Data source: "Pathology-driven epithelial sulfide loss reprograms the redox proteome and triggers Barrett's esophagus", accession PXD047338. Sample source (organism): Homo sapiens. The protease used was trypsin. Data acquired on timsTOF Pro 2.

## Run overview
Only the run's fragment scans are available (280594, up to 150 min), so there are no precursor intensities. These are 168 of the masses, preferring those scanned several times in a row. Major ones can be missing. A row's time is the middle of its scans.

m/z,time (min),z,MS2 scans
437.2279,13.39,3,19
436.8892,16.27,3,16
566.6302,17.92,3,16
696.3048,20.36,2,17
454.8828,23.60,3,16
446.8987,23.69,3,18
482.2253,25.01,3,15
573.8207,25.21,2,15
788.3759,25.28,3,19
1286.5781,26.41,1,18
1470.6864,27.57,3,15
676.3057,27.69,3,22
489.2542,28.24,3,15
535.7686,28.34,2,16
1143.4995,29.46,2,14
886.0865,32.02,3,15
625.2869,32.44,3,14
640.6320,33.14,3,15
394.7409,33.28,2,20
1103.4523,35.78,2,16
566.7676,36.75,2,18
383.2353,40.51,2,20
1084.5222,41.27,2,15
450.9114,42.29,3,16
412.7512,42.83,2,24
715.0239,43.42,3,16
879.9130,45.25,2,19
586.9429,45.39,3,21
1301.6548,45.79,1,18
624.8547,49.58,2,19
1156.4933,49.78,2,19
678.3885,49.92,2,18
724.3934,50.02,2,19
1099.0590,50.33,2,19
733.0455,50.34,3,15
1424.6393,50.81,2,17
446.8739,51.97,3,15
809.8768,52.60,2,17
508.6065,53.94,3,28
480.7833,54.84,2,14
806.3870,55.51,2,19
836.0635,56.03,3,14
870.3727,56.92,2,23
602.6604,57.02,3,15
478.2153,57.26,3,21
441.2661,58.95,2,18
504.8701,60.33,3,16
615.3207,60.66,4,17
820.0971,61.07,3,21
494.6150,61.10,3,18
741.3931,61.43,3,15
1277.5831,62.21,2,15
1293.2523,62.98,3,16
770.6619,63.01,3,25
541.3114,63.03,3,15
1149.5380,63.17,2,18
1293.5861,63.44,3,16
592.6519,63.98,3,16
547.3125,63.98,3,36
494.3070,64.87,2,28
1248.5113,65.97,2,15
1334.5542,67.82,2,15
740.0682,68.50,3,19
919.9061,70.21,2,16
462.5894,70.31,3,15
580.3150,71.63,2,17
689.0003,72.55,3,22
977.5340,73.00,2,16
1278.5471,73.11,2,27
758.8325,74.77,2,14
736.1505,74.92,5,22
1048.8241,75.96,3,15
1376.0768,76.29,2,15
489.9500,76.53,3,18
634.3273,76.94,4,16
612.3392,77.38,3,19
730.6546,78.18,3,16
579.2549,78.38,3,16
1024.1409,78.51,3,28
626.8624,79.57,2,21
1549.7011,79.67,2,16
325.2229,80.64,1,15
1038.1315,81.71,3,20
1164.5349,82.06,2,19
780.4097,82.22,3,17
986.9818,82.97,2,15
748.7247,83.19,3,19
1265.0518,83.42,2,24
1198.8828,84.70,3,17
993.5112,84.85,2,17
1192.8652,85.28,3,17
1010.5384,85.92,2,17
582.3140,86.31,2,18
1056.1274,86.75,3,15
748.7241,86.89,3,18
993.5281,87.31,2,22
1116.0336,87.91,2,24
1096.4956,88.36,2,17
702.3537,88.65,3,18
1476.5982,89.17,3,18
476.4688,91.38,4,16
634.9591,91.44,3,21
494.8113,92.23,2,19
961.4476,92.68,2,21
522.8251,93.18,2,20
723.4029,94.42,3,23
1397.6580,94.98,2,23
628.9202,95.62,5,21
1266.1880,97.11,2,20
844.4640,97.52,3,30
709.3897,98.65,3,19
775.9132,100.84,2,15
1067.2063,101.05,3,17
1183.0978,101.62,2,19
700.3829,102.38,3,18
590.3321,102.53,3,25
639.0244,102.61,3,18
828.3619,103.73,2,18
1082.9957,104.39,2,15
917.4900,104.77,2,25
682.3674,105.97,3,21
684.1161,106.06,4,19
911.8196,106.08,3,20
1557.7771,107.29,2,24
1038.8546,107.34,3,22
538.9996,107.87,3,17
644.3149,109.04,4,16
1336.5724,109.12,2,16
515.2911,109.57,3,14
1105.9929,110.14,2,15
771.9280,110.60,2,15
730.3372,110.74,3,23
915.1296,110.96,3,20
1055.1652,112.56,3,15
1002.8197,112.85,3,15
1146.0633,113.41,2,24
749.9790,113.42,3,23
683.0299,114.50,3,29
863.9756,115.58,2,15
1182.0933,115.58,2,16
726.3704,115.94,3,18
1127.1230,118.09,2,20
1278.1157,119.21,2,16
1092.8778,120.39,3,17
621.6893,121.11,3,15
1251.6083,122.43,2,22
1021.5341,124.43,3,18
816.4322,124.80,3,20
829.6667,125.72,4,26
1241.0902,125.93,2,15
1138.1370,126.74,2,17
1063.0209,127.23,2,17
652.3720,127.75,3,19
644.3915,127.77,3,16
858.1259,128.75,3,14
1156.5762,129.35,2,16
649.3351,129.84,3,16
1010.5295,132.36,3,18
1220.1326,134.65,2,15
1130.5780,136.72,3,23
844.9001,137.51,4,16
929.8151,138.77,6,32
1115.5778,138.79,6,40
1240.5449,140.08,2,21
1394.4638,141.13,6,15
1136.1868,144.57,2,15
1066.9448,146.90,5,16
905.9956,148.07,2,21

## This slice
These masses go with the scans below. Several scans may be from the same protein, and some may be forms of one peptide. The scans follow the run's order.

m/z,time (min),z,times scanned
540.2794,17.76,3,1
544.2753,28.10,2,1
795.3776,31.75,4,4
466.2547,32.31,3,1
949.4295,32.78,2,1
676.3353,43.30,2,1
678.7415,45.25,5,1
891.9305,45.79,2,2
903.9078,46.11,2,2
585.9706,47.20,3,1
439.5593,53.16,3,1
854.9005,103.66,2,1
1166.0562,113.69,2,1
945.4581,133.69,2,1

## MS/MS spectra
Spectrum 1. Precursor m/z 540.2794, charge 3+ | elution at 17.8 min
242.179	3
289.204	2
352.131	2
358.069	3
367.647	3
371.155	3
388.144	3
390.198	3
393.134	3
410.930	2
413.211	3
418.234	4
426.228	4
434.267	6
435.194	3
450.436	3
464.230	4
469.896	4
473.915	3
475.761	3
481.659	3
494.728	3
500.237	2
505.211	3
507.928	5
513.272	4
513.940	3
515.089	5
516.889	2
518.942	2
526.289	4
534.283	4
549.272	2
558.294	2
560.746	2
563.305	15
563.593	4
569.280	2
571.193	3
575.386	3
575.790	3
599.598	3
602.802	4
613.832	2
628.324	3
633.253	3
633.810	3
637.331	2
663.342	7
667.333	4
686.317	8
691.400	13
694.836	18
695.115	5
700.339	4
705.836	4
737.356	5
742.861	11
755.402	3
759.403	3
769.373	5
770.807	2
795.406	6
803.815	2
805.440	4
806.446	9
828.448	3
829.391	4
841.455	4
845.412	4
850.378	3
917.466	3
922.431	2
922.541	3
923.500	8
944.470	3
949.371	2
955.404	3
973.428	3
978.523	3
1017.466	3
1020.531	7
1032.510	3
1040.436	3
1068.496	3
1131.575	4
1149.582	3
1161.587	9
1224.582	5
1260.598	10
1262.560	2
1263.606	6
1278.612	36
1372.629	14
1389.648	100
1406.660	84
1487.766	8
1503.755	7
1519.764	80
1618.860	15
Sequence: VLQEESQNKEISSK
Confidence in the match: 0.99
Other possibilities: -
From: Spectrin alpha chain, erythrocytic 1 (SPTA1, P02549)
Annotation: [(1389.648, "y12-NH3"), (1406.660, "y12"), (1519.764, "y13"), (1278.612, "y11"), (694.836, "y12-H2O^2+"), (563.305, "y5"), (691.400, "y6"), (1260.598, "y11-H2O"), (1020.531, "y9"), (434.267, "y4"), (534.283, "p-H2O^3+"), (805.440, "y7"), (1131.575, "y10-H2O"), (1149.582, "y10"), (500.237, "internal LQEE")]

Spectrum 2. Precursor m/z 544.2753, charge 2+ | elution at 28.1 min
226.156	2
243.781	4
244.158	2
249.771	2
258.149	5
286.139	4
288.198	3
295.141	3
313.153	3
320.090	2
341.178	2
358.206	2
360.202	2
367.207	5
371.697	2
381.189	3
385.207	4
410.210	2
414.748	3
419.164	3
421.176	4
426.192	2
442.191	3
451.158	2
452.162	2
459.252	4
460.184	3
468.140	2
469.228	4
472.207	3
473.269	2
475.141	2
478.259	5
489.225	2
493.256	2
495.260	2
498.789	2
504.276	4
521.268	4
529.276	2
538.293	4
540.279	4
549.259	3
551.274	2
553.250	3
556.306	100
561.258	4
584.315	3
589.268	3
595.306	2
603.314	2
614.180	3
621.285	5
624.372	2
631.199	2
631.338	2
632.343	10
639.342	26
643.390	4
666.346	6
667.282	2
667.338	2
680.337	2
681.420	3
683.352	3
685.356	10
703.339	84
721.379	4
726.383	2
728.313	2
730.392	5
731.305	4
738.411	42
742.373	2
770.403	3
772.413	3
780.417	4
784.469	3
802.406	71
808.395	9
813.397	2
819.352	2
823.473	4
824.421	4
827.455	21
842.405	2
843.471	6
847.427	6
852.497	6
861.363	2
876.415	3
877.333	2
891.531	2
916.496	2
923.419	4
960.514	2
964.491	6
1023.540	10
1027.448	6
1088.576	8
Sequence: DGIVM(+15.99)PTNPK
Confidence in the match: 0.99
Other possibilities: -
From: Junctional adhesion molecule A (F11R, Q9Y624)
Annotation: [(556.306, "y5"), (703.339, "y6"), (802.406, "y7"), (738.411, "y7-CH4SO"), (639.342, "y6-CH4SO"), (666.346, "b7-CH4SO"), (538.293, "y5-H2O"), (459.252, "y4"), (286.139, "b3"), (923.419, "b9-H2O"), (385.207, "b4"), (460.184, "internal M(+15.99)PTN"), (341.178, "y3-NH3"), (358.206, "y3")]

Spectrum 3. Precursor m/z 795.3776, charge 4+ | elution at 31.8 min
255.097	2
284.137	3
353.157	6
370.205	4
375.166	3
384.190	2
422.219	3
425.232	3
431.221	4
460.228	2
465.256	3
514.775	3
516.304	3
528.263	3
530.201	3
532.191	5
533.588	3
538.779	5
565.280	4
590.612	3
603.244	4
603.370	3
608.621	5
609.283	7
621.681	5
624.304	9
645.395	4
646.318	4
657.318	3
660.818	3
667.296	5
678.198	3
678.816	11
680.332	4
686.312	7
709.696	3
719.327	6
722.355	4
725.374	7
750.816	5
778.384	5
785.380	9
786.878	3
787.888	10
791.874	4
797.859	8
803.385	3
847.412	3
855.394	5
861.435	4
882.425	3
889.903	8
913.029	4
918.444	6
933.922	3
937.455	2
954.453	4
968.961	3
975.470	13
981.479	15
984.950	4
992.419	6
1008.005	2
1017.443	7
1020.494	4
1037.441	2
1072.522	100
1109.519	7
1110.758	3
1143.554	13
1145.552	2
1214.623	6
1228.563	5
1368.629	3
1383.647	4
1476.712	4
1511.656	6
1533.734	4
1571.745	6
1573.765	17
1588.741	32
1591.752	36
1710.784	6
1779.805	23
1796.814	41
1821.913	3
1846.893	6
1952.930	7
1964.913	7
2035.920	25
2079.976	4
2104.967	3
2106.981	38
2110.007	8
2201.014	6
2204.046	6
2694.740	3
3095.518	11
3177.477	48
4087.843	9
Sequence: (+42.01)-M(+15.99)EEGGRDKAPVQPQQSPAAAPGGTDEKPSGK
Confidence in the match: 0.90
Other possibilities: -
From: 26S proteasome non-ATPase regulatory subunit 2 (PSMD2, Q13200)
Annotation: [(1072.522, "y11"), (1796.814, "b16"), (2106.981, "b20"), (2035.920, "b19"), (1779.805, "b16-NH3"), (1143.554, "y12"), (975.470, "y10"), (678.816, "b12^2+"), (889.903, "b16-H2O^2+"), (1964.913, "b18"), (1214.623, "y13"), (918.444, "y9"), (2204.046, "b21"), (855.394, "b15^2+"), (1228.563, "b11"), (861.435, "y8"), (370.205, "y4-H2O"), (431.221, "y8^2+"), (422.219, "y8-H2O^2+"), (528.263, "y11-NH3^2+"), (516.304, "y5"), (255.097, "b2-CH4SO")]

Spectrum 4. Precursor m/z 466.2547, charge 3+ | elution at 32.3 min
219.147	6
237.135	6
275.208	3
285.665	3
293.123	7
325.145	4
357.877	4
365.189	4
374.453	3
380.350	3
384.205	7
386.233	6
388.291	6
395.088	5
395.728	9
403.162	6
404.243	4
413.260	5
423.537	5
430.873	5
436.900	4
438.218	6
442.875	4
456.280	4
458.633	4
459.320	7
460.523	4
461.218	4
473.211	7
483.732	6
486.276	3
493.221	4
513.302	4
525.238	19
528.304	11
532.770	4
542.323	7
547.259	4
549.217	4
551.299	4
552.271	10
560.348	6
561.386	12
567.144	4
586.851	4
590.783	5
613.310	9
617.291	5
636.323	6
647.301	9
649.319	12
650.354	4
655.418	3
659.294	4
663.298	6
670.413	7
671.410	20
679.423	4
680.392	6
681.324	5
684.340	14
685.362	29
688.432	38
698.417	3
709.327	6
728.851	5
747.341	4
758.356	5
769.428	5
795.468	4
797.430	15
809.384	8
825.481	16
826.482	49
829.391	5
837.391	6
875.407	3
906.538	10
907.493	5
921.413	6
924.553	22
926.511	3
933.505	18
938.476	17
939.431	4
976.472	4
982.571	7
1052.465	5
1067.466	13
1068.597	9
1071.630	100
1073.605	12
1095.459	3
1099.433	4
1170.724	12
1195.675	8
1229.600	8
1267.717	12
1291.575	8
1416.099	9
Sequence: ED(-18.01)VFVHQTAIKK
Confidence in the match: 0.50
Other possibilities: E(-18.01)DVFVHQTAIKK (confidence 0.40)
These differ only in where the modification sits.
From: Y-box-binding protein 3 (YBX3, P16989) (or a close relative)
Annotation (first sequence): [(1071.630, "y9"), (688.432, "y6"), (924.553, "y8"), (671.410, "y6-NH3"), (825.481, "y7"), (1267.717, "y11"), (906.538, "y8-H2O"), (473.211, "b4"), (670.413, "y6-H2O"), (384.205, "internal FVH"), (459.320, "y4"), (709.327, "b6"), (388.291, "y3"), (837.391, "b7"), (921.413, "b8-NH3"), (404.243, "y7-H2O^2+"), (275.208, "y2")]

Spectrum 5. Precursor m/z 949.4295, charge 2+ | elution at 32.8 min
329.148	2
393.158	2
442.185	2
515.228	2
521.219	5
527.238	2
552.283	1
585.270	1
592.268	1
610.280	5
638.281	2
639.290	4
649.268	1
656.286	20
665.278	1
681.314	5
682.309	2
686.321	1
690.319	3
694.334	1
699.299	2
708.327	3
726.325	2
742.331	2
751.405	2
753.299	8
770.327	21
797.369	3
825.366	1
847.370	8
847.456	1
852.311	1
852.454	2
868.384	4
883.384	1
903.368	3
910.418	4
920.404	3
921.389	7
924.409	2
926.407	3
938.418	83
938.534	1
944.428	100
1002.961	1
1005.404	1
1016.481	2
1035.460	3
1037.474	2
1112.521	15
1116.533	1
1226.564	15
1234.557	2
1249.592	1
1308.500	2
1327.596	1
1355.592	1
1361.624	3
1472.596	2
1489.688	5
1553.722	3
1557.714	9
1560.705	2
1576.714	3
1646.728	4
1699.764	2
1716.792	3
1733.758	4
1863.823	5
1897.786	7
Sequence: AGEAPTENPAP(+15.99)PTQQSSAE
Confidence in the match: 0.30
Other possibilities: AGEAPTENP(+15.99)APPTQQSSAE (confidence 0.20); AGEAPTENPAPP(+15.99)TQQSSAE (confidence 0.10); none of these (confidence 0.40)
These differ only in where the modification sits.
From: Y-box-binding protein 3 (YBX3, P16989), if the peptide is right
Annotation (first sequence): [(938.418, "b10"), (770.327, "b8"), (656.286, "b7"), (847.370, "y8"), (753.299, "b8-NH3"), (921.389, "b10-NH3"), (521.219, "y5"), (610.280, "internal PTENPA"), (1733.758, "b18-NH3"), (910.418, "a10"), (920.404, "b10-H2O"), (329.148, "b4"), (527.238, "b6"), (393.158, "y4"), (638.281, "b7-H2O"), (742.331, "a8"), (649.268, "y6"), (1249.592, "b13")]

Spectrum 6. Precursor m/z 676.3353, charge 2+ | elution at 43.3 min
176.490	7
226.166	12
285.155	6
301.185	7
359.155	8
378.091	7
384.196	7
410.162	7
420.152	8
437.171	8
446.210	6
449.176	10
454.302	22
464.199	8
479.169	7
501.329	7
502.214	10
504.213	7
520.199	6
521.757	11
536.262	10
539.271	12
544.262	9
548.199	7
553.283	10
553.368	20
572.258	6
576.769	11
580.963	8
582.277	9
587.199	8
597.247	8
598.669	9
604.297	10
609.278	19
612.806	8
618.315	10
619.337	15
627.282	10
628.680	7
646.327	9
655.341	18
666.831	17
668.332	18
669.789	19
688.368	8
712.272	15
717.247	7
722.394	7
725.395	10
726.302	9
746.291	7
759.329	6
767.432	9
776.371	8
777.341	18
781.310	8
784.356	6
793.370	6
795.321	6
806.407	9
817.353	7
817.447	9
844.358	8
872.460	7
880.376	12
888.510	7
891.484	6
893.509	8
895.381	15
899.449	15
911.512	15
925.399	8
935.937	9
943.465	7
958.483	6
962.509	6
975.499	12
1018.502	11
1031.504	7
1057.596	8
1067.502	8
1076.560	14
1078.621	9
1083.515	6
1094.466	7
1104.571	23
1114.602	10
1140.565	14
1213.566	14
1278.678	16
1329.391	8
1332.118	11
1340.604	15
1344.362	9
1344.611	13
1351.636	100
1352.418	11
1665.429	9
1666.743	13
Sequence: SSTTSM(+15.99)TSVPKPL
Confidence in the match: 0.70
Other possibilities: none of these (confidence 0.30)
From: 26S proteasome non-ATPase regulatory subunit 2 (PSMD2, Q13200), if the peptide is right
Annotation: [(454.302, "y4"), (553.368, "y5"), (911.512, "y9-CH4SO"), (712.272, "b7"), (1076.560, "y10"), (880.376, "b9-H2O"), (975.499, "y9"), (781.310, "b8-H2O"), (359.155, "b4-H2O"), (464.199, "b5"), (958.483, "y9-NH3")]

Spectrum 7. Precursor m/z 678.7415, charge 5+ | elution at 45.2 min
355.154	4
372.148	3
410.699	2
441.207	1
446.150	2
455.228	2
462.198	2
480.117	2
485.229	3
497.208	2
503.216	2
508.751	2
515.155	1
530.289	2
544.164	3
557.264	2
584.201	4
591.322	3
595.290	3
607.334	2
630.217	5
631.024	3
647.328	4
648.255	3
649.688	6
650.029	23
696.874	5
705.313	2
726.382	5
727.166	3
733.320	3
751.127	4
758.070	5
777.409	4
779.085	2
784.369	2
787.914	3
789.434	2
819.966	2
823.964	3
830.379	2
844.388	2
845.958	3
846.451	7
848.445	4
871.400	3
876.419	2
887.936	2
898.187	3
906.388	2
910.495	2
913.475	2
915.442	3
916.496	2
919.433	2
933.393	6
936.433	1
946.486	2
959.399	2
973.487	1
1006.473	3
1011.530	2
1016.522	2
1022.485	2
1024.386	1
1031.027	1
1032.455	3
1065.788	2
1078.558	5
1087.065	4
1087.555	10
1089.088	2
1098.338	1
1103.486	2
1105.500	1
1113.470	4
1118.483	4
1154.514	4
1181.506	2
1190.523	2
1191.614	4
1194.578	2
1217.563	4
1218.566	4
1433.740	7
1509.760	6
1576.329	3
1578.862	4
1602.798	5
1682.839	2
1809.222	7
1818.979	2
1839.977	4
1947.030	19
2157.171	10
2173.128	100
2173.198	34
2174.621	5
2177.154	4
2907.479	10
Sequence: NAGEIGEM(+15.99)KDGVPEGAQLQGPVHRNPTYRPR
Confidence in the match: 0.90
Other possibilities: -
From: a variant or close relative of Y-box-binding protein 3 (YBX3, P16989)
Annotation: [(2173.128, "y19"), (1947.030, "y17"), (649.688, "y17^3+"), (1509.760, "y27^2+"), (1078.558, "y19-NH3^2+"), (758.070, "y20^3+"), (1602.798, "y29^2+"), (696.874, "y11^2+"), (1218.566, "b12 13C"), (1087.065, "y19^2+"), (1217.563, "b12"), (1118.483, "b11"), (372.148, "b4"), (485.229, "b5"), (845.958, "y14^2+"), (591.322, "y4"), (1818.979, "y15"), (462.198, "internal GEM(+15.99)K"), (530.289, "y8^2+"), (789.434, "y6")]

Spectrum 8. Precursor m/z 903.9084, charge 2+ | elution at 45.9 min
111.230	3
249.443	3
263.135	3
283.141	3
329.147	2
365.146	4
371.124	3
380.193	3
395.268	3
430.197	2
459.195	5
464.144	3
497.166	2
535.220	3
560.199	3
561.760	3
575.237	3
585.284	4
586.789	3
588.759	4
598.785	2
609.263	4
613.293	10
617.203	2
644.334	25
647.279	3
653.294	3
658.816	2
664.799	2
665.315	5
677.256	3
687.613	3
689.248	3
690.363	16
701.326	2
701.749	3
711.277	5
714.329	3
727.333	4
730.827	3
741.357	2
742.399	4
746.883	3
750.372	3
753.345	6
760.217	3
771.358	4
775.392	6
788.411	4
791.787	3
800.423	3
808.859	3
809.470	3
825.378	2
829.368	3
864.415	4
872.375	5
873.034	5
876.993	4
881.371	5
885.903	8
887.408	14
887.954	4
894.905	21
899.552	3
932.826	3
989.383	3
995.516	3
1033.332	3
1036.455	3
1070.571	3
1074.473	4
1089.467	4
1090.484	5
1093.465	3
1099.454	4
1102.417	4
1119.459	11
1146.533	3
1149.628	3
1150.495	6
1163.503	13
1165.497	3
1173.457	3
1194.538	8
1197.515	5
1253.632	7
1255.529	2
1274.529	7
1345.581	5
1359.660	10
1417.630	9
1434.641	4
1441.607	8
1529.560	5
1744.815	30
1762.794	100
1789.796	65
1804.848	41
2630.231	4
Sequence: GAEAANVTGPDGVPVEGSR + an aluminium ion in place of three protons (+23.958 Da) (site open)
Confidence in the match: 0.25
Other possibilities: none of these (confidence 0.75)
From: Y-box-binding protein 3 (YBX3, P16989), if the peptide is right
Annotation: [(644.334, "y6"), (894.905, "p-H2O^2+"), (1163.503, "b13"), (613.293, "b7"), (1194.538, "y12"), (753.345, "b9-H2O"), (588.759, "y12-H2O^2+"), (771.358, "b9"), (714.329, "b8"), (1093.465, "y11"), (989.383, "b11-H2O"), (800.423, "y8"), (1036.455, "y10"), (730.827, "y15-H2O^2+"), (329.147, "b4"), (430.197, "y4-H2O")]

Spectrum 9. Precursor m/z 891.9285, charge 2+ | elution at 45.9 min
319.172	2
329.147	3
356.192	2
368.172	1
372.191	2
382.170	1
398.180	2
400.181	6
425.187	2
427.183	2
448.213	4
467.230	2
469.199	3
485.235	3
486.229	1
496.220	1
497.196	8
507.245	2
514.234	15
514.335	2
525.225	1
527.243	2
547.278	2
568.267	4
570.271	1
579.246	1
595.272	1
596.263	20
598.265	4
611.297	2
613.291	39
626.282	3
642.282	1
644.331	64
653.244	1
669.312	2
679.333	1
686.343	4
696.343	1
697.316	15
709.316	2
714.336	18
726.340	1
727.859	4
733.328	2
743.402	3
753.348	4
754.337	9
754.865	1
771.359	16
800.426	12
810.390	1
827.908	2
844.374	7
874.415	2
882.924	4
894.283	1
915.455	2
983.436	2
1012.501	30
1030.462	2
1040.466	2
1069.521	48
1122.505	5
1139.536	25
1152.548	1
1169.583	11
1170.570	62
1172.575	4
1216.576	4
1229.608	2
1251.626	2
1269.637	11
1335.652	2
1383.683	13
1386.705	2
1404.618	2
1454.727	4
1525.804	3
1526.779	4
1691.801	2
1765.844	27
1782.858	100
Sequence: GAEAANVTGPDGVPVEGSR
Confidence in the match: 0.99
Other possibilities: -
From: Y-box-binding protein 3 (YBX3, P16989)
Annotation: [(1782.858, "p"), (644.331, "y6"), (1170.570, "y12"), (1069.521, "y11"), (613.291, "b7"), (1012.501, "y10"), (1139.536, "b13"), (596.263, "b7-NH3"), (714.336, "b8"), (771.359, "b9"), (697.316, "b8-NH3"), (1383.683, "y14"), (800.426, "y8"), (1269.637, "y13"), (754.337, "b9-NH3"), (497.196, "b6-NH3"), (400.181, "b5"), (1122.505, "b13-NH3"), (448.213, "y4"), (753.348, "b9-H2O"), (1454.727, "y15"), (882.924, "p-H2O^2+"), (686.343, "a8"), (727.859, "y15^2+"), (743.402, "y7"), (329.147, "b4"), (915.455, "y9"), (1040.466, "b12"), (827.908, "y17^2+"), (983.436, "b11"), (319.172, "y3"), (356.192, "internal AANV"), (1251.626, "y13-H2O"), (547.278, "y5"), (1335.652, "b15"), (595.272, "b7-H2O"), (754.865, "y16-NH3^2+"), (1152.548, "y12-H2O"), (496.220, "b6-H2O"), (382.170, "b5-H2O")]

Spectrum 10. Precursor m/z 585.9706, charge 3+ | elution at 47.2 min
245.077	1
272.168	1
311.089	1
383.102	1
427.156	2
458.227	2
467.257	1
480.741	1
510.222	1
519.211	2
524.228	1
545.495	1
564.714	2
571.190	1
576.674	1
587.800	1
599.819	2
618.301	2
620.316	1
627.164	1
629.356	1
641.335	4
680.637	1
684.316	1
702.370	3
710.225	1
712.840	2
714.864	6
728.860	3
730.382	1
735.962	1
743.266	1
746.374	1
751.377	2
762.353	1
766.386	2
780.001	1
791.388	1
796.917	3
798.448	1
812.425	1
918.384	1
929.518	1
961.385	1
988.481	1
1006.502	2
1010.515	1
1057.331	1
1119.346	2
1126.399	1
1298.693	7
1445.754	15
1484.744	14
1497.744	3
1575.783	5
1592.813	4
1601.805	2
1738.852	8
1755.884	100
Sequence: YFFTSVSRPGRGEPR
Confidence in the match: 0.99
Other possibilities: -
From: HLA class I histocompatibility antigen, A alpha chain (HLA-A, P04439)
Annotation: [(1755.884, "p"), (1445.754, "y13"), (1484.744, "b13"), (1298.693, "y12"), (714.864, "y13-NH3^2+"), (1575.783, "y14-NH3"), (641.335, "b11-NH3^2+"), (1592.813, "y14"), (796.917, "y14^2+"), (751.377, "y7-NH3"), (458.227, "y4"), (272.168, "y2"), (988.481, "b8"), (791.388, "b14^2+")]

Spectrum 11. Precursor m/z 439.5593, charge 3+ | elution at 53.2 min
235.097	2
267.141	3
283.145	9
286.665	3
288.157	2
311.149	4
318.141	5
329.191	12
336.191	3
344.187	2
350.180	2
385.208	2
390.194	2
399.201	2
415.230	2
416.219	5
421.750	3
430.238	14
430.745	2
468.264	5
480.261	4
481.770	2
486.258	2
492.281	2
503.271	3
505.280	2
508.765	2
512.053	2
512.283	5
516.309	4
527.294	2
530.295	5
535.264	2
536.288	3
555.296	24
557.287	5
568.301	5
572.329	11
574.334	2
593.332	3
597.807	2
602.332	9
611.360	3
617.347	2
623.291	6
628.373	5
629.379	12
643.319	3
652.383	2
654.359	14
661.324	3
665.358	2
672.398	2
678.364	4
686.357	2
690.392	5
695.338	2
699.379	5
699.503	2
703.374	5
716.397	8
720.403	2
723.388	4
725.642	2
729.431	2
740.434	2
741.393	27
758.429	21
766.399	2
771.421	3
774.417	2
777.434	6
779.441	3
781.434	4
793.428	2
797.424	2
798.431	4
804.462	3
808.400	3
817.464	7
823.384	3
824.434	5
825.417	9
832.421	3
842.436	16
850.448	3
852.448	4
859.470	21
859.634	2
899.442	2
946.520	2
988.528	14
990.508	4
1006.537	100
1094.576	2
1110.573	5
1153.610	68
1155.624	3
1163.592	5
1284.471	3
Sequence: YFFTSVSRPGR
Confidence in the match: 0.99
Other possibilities: -
From: HLA class I histocompatibility antigen, A alpha chain (HLA-A, P04439)
Annotation: [(1006.537, "y9"), (1153.610, "y10"), (741.393, "y7-NH3"), (555.296, "y5-NH3"), (859.470, "y8"), (758.429, "y7"), (842.436, "y8-NH3"), (988.528, "y9-H2O"), (654.359, "y6-NH3"), (430.238, "y8^2+"), (329.191, "y3"), (572.329, "y5"), (283.145, "a2"), (568.301, "y10-H2O^2+"), (468.264, "y4-NH3"), (286.665, "y5^2+"), (385.208, "y10^3+")]

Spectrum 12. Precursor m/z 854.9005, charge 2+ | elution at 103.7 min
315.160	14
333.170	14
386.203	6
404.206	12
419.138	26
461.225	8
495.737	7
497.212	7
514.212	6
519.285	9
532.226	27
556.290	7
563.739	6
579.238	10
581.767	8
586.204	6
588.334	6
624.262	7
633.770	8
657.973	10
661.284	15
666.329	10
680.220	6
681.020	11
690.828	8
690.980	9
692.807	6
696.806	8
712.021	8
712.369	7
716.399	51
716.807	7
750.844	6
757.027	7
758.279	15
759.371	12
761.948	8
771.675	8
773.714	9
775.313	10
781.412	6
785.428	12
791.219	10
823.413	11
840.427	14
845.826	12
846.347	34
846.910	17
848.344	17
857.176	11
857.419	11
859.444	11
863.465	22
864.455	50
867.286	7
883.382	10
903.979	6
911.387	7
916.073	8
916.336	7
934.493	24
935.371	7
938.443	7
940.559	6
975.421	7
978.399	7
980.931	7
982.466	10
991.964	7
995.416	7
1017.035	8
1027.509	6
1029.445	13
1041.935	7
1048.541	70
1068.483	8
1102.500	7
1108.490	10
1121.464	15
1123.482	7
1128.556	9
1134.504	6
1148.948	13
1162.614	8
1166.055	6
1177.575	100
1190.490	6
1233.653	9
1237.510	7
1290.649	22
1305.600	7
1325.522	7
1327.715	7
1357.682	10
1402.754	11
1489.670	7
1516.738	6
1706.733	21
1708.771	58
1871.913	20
Sequence: SSDEIENAFQALAEGK
Confidence in the match: 0.99
Other possibilities: -
From: Spectrin alpha chain, erythrocytic 1 (SPTA1, P02549)
Annotation: [(1177.575, "y11"), (1048.541, "y10"), (716.399, "y7"), (846.347, "b8"), (532.226, "b5"), (419.138, "b4"), (934.493, "y9"), (1290.649, "y12"), (863.465, "y8"), (758.279, "b7-NH3"), (1121.464, "b10"), (315.160, "y3-H2O"), (759.371, "y14-NH3^2+"), (404.206, "y4"), (775.313, "b7"), (975.421, "b9-H2O"), (1305.600, "b12"), (386.203, "y4-H2O"), (1516.738, "y14-H2O"), (514.212, "b5-H2O"), (588.334, "y6")]

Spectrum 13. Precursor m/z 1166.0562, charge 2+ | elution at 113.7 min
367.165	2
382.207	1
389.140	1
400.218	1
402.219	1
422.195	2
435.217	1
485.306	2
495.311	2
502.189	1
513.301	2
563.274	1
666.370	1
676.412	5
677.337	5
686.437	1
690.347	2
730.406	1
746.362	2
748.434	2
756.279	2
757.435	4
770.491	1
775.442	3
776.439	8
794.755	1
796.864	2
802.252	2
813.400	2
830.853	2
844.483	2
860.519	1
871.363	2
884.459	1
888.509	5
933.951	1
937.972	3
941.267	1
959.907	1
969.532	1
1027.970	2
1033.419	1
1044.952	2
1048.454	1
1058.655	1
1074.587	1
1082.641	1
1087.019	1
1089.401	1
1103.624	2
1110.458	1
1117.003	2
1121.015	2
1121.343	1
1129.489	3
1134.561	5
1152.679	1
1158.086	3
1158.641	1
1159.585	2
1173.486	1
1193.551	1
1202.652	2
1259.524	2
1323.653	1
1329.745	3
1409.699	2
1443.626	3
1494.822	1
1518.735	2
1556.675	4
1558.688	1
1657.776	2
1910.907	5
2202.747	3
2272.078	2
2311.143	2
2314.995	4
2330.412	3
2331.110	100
Sequence: GTGALIYVIDAQDDYM(+15.99)EALTR
Confidence in the match: 0.90
Other possibilities: -
From: Ras-related GTP-binding protein C (RRAGC, Q9HB90)
Annotation: [(2331.110, "p"), (888.509, "b9"), (757.435, "b8-H2O"), (1556.675, "y13"), (1129.489, "y9"), (1443.626, "y12"), (775.442, "b8"), (513.301, "b6"), (485.306, "a6"), (1202.652, "b12"), (382.207, "b5-H2O"), (1087.019, "y19^2+"), (860.519, "a9"), (1074.587, "b11"), (400.218, "b5"), (1193.551, "y10-CH4SO")]

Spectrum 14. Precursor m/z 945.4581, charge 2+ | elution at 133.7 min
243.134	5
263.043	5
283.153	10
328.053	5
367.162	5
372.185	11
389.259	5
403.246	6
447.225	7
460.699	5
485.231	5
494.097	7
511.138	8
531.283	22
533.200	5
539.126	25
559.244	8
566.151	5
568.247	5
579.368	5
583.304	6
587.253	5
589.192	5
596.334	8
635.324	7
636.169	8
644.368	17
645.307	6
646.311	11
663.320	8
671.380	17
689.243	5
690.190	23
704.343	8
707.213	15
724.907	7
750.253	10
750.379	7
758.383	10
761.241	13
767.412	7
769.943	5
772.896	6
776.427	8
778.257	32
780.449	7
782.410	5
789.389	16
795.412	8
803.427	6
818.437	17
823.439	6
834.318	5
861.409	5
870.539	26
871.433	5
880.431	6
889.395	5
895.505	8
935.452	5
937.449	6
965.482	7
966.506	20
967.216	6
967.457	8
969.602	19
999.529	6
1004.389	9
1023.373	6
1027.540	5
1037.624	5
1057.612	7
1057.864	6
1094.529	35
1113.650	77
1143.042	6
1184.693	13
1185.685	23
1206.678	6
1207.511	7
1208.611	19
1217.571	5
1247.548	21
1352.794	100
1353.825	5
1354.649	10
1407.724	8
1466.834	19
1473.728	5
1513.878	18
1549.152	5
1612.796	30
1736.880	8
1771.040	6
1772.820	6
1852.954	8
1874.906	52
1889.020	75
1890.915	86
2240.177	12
Sequence: NYYHILYELQQFMK
Confidence in the match: 0.60
Other possibilities: none of these (confidence 0.40)
From: Zinc finger FYVE domain-containing protein 26 (ZFYVE26, Q68DK2), if the peptide is right
Annotation: [(1612.796, "b12"), (967.457, "b7")]

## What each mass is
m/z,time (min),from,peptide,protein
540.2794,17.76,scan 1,VLQEESQNKEISSK,SPTA1
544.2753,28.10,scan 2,DGIVM(+15.99)PTNPK,F11R
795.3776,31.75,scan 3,(+42.01)-M(+15.99)EEGGRDKAPVQPQQSPAAAPGGTDEKPSGK,PSMD2
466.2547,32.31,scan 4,ED(-18.01)VFVHQTAIKK (site uncertain),YBX3 (or a close relative)
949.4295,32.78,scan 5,AGEAPTENPAP(+15.99)PTQQSSAE (only a guess),"YBX3, if the peptide is right"
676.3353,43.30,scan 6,SSTTSM(+15.99)TSVPKPL (uncertain),"PSMD2, if the peptide is right"
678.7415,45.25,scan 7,NAGEIGEM(+15.99)KDGVPEGAQLQGPVHRNPTYRPR,a variant or close relative of YBX3
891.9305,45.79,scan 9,GAEAANVTGPDGVPVEGSR,YBX3
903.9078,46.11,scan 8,GAEAANVTGPDGVPVEGSR + an aluminium ion in place of three protons (+23.958 Da) (site open) (only a guess),"YBX3, if the peptide is right"
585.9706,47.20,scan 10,YFFTSVSRPGRGEPR,HLA-A
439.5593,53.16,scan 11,YFFTSVSRPGR,HLA-A
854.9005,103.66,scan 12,SSDEIENAFQALAEGK,SPTA1
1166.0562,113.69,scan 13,GTGALIYVIDAQDDYM(+15.99)EALTR,RRAGC
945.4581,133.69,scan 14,NYYHILYELQQFMK (uncertain),"ZFYVE26, if the peptide is right"

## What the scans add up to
- Scans 1 and 12: 2 peptides of Spectrin alpha chain, erythrocytic 1 (SPTA1, P02549). These scans cover residues 1889-1902 and 2353-2368 of its 2419 residues.
- Scans 4, 7 and 9: 3 peptides of Y-box-binding protein 3 (YBX3, P16989) or of its close relatives. Scans 5 and 8 may belong here too.
- Scans 10 and 11: 2 peptides of HLA class I histocompatibility antigen, A alpha chain (HLA-A, P04439). These scans cover residues 31-45 of its 365 residues.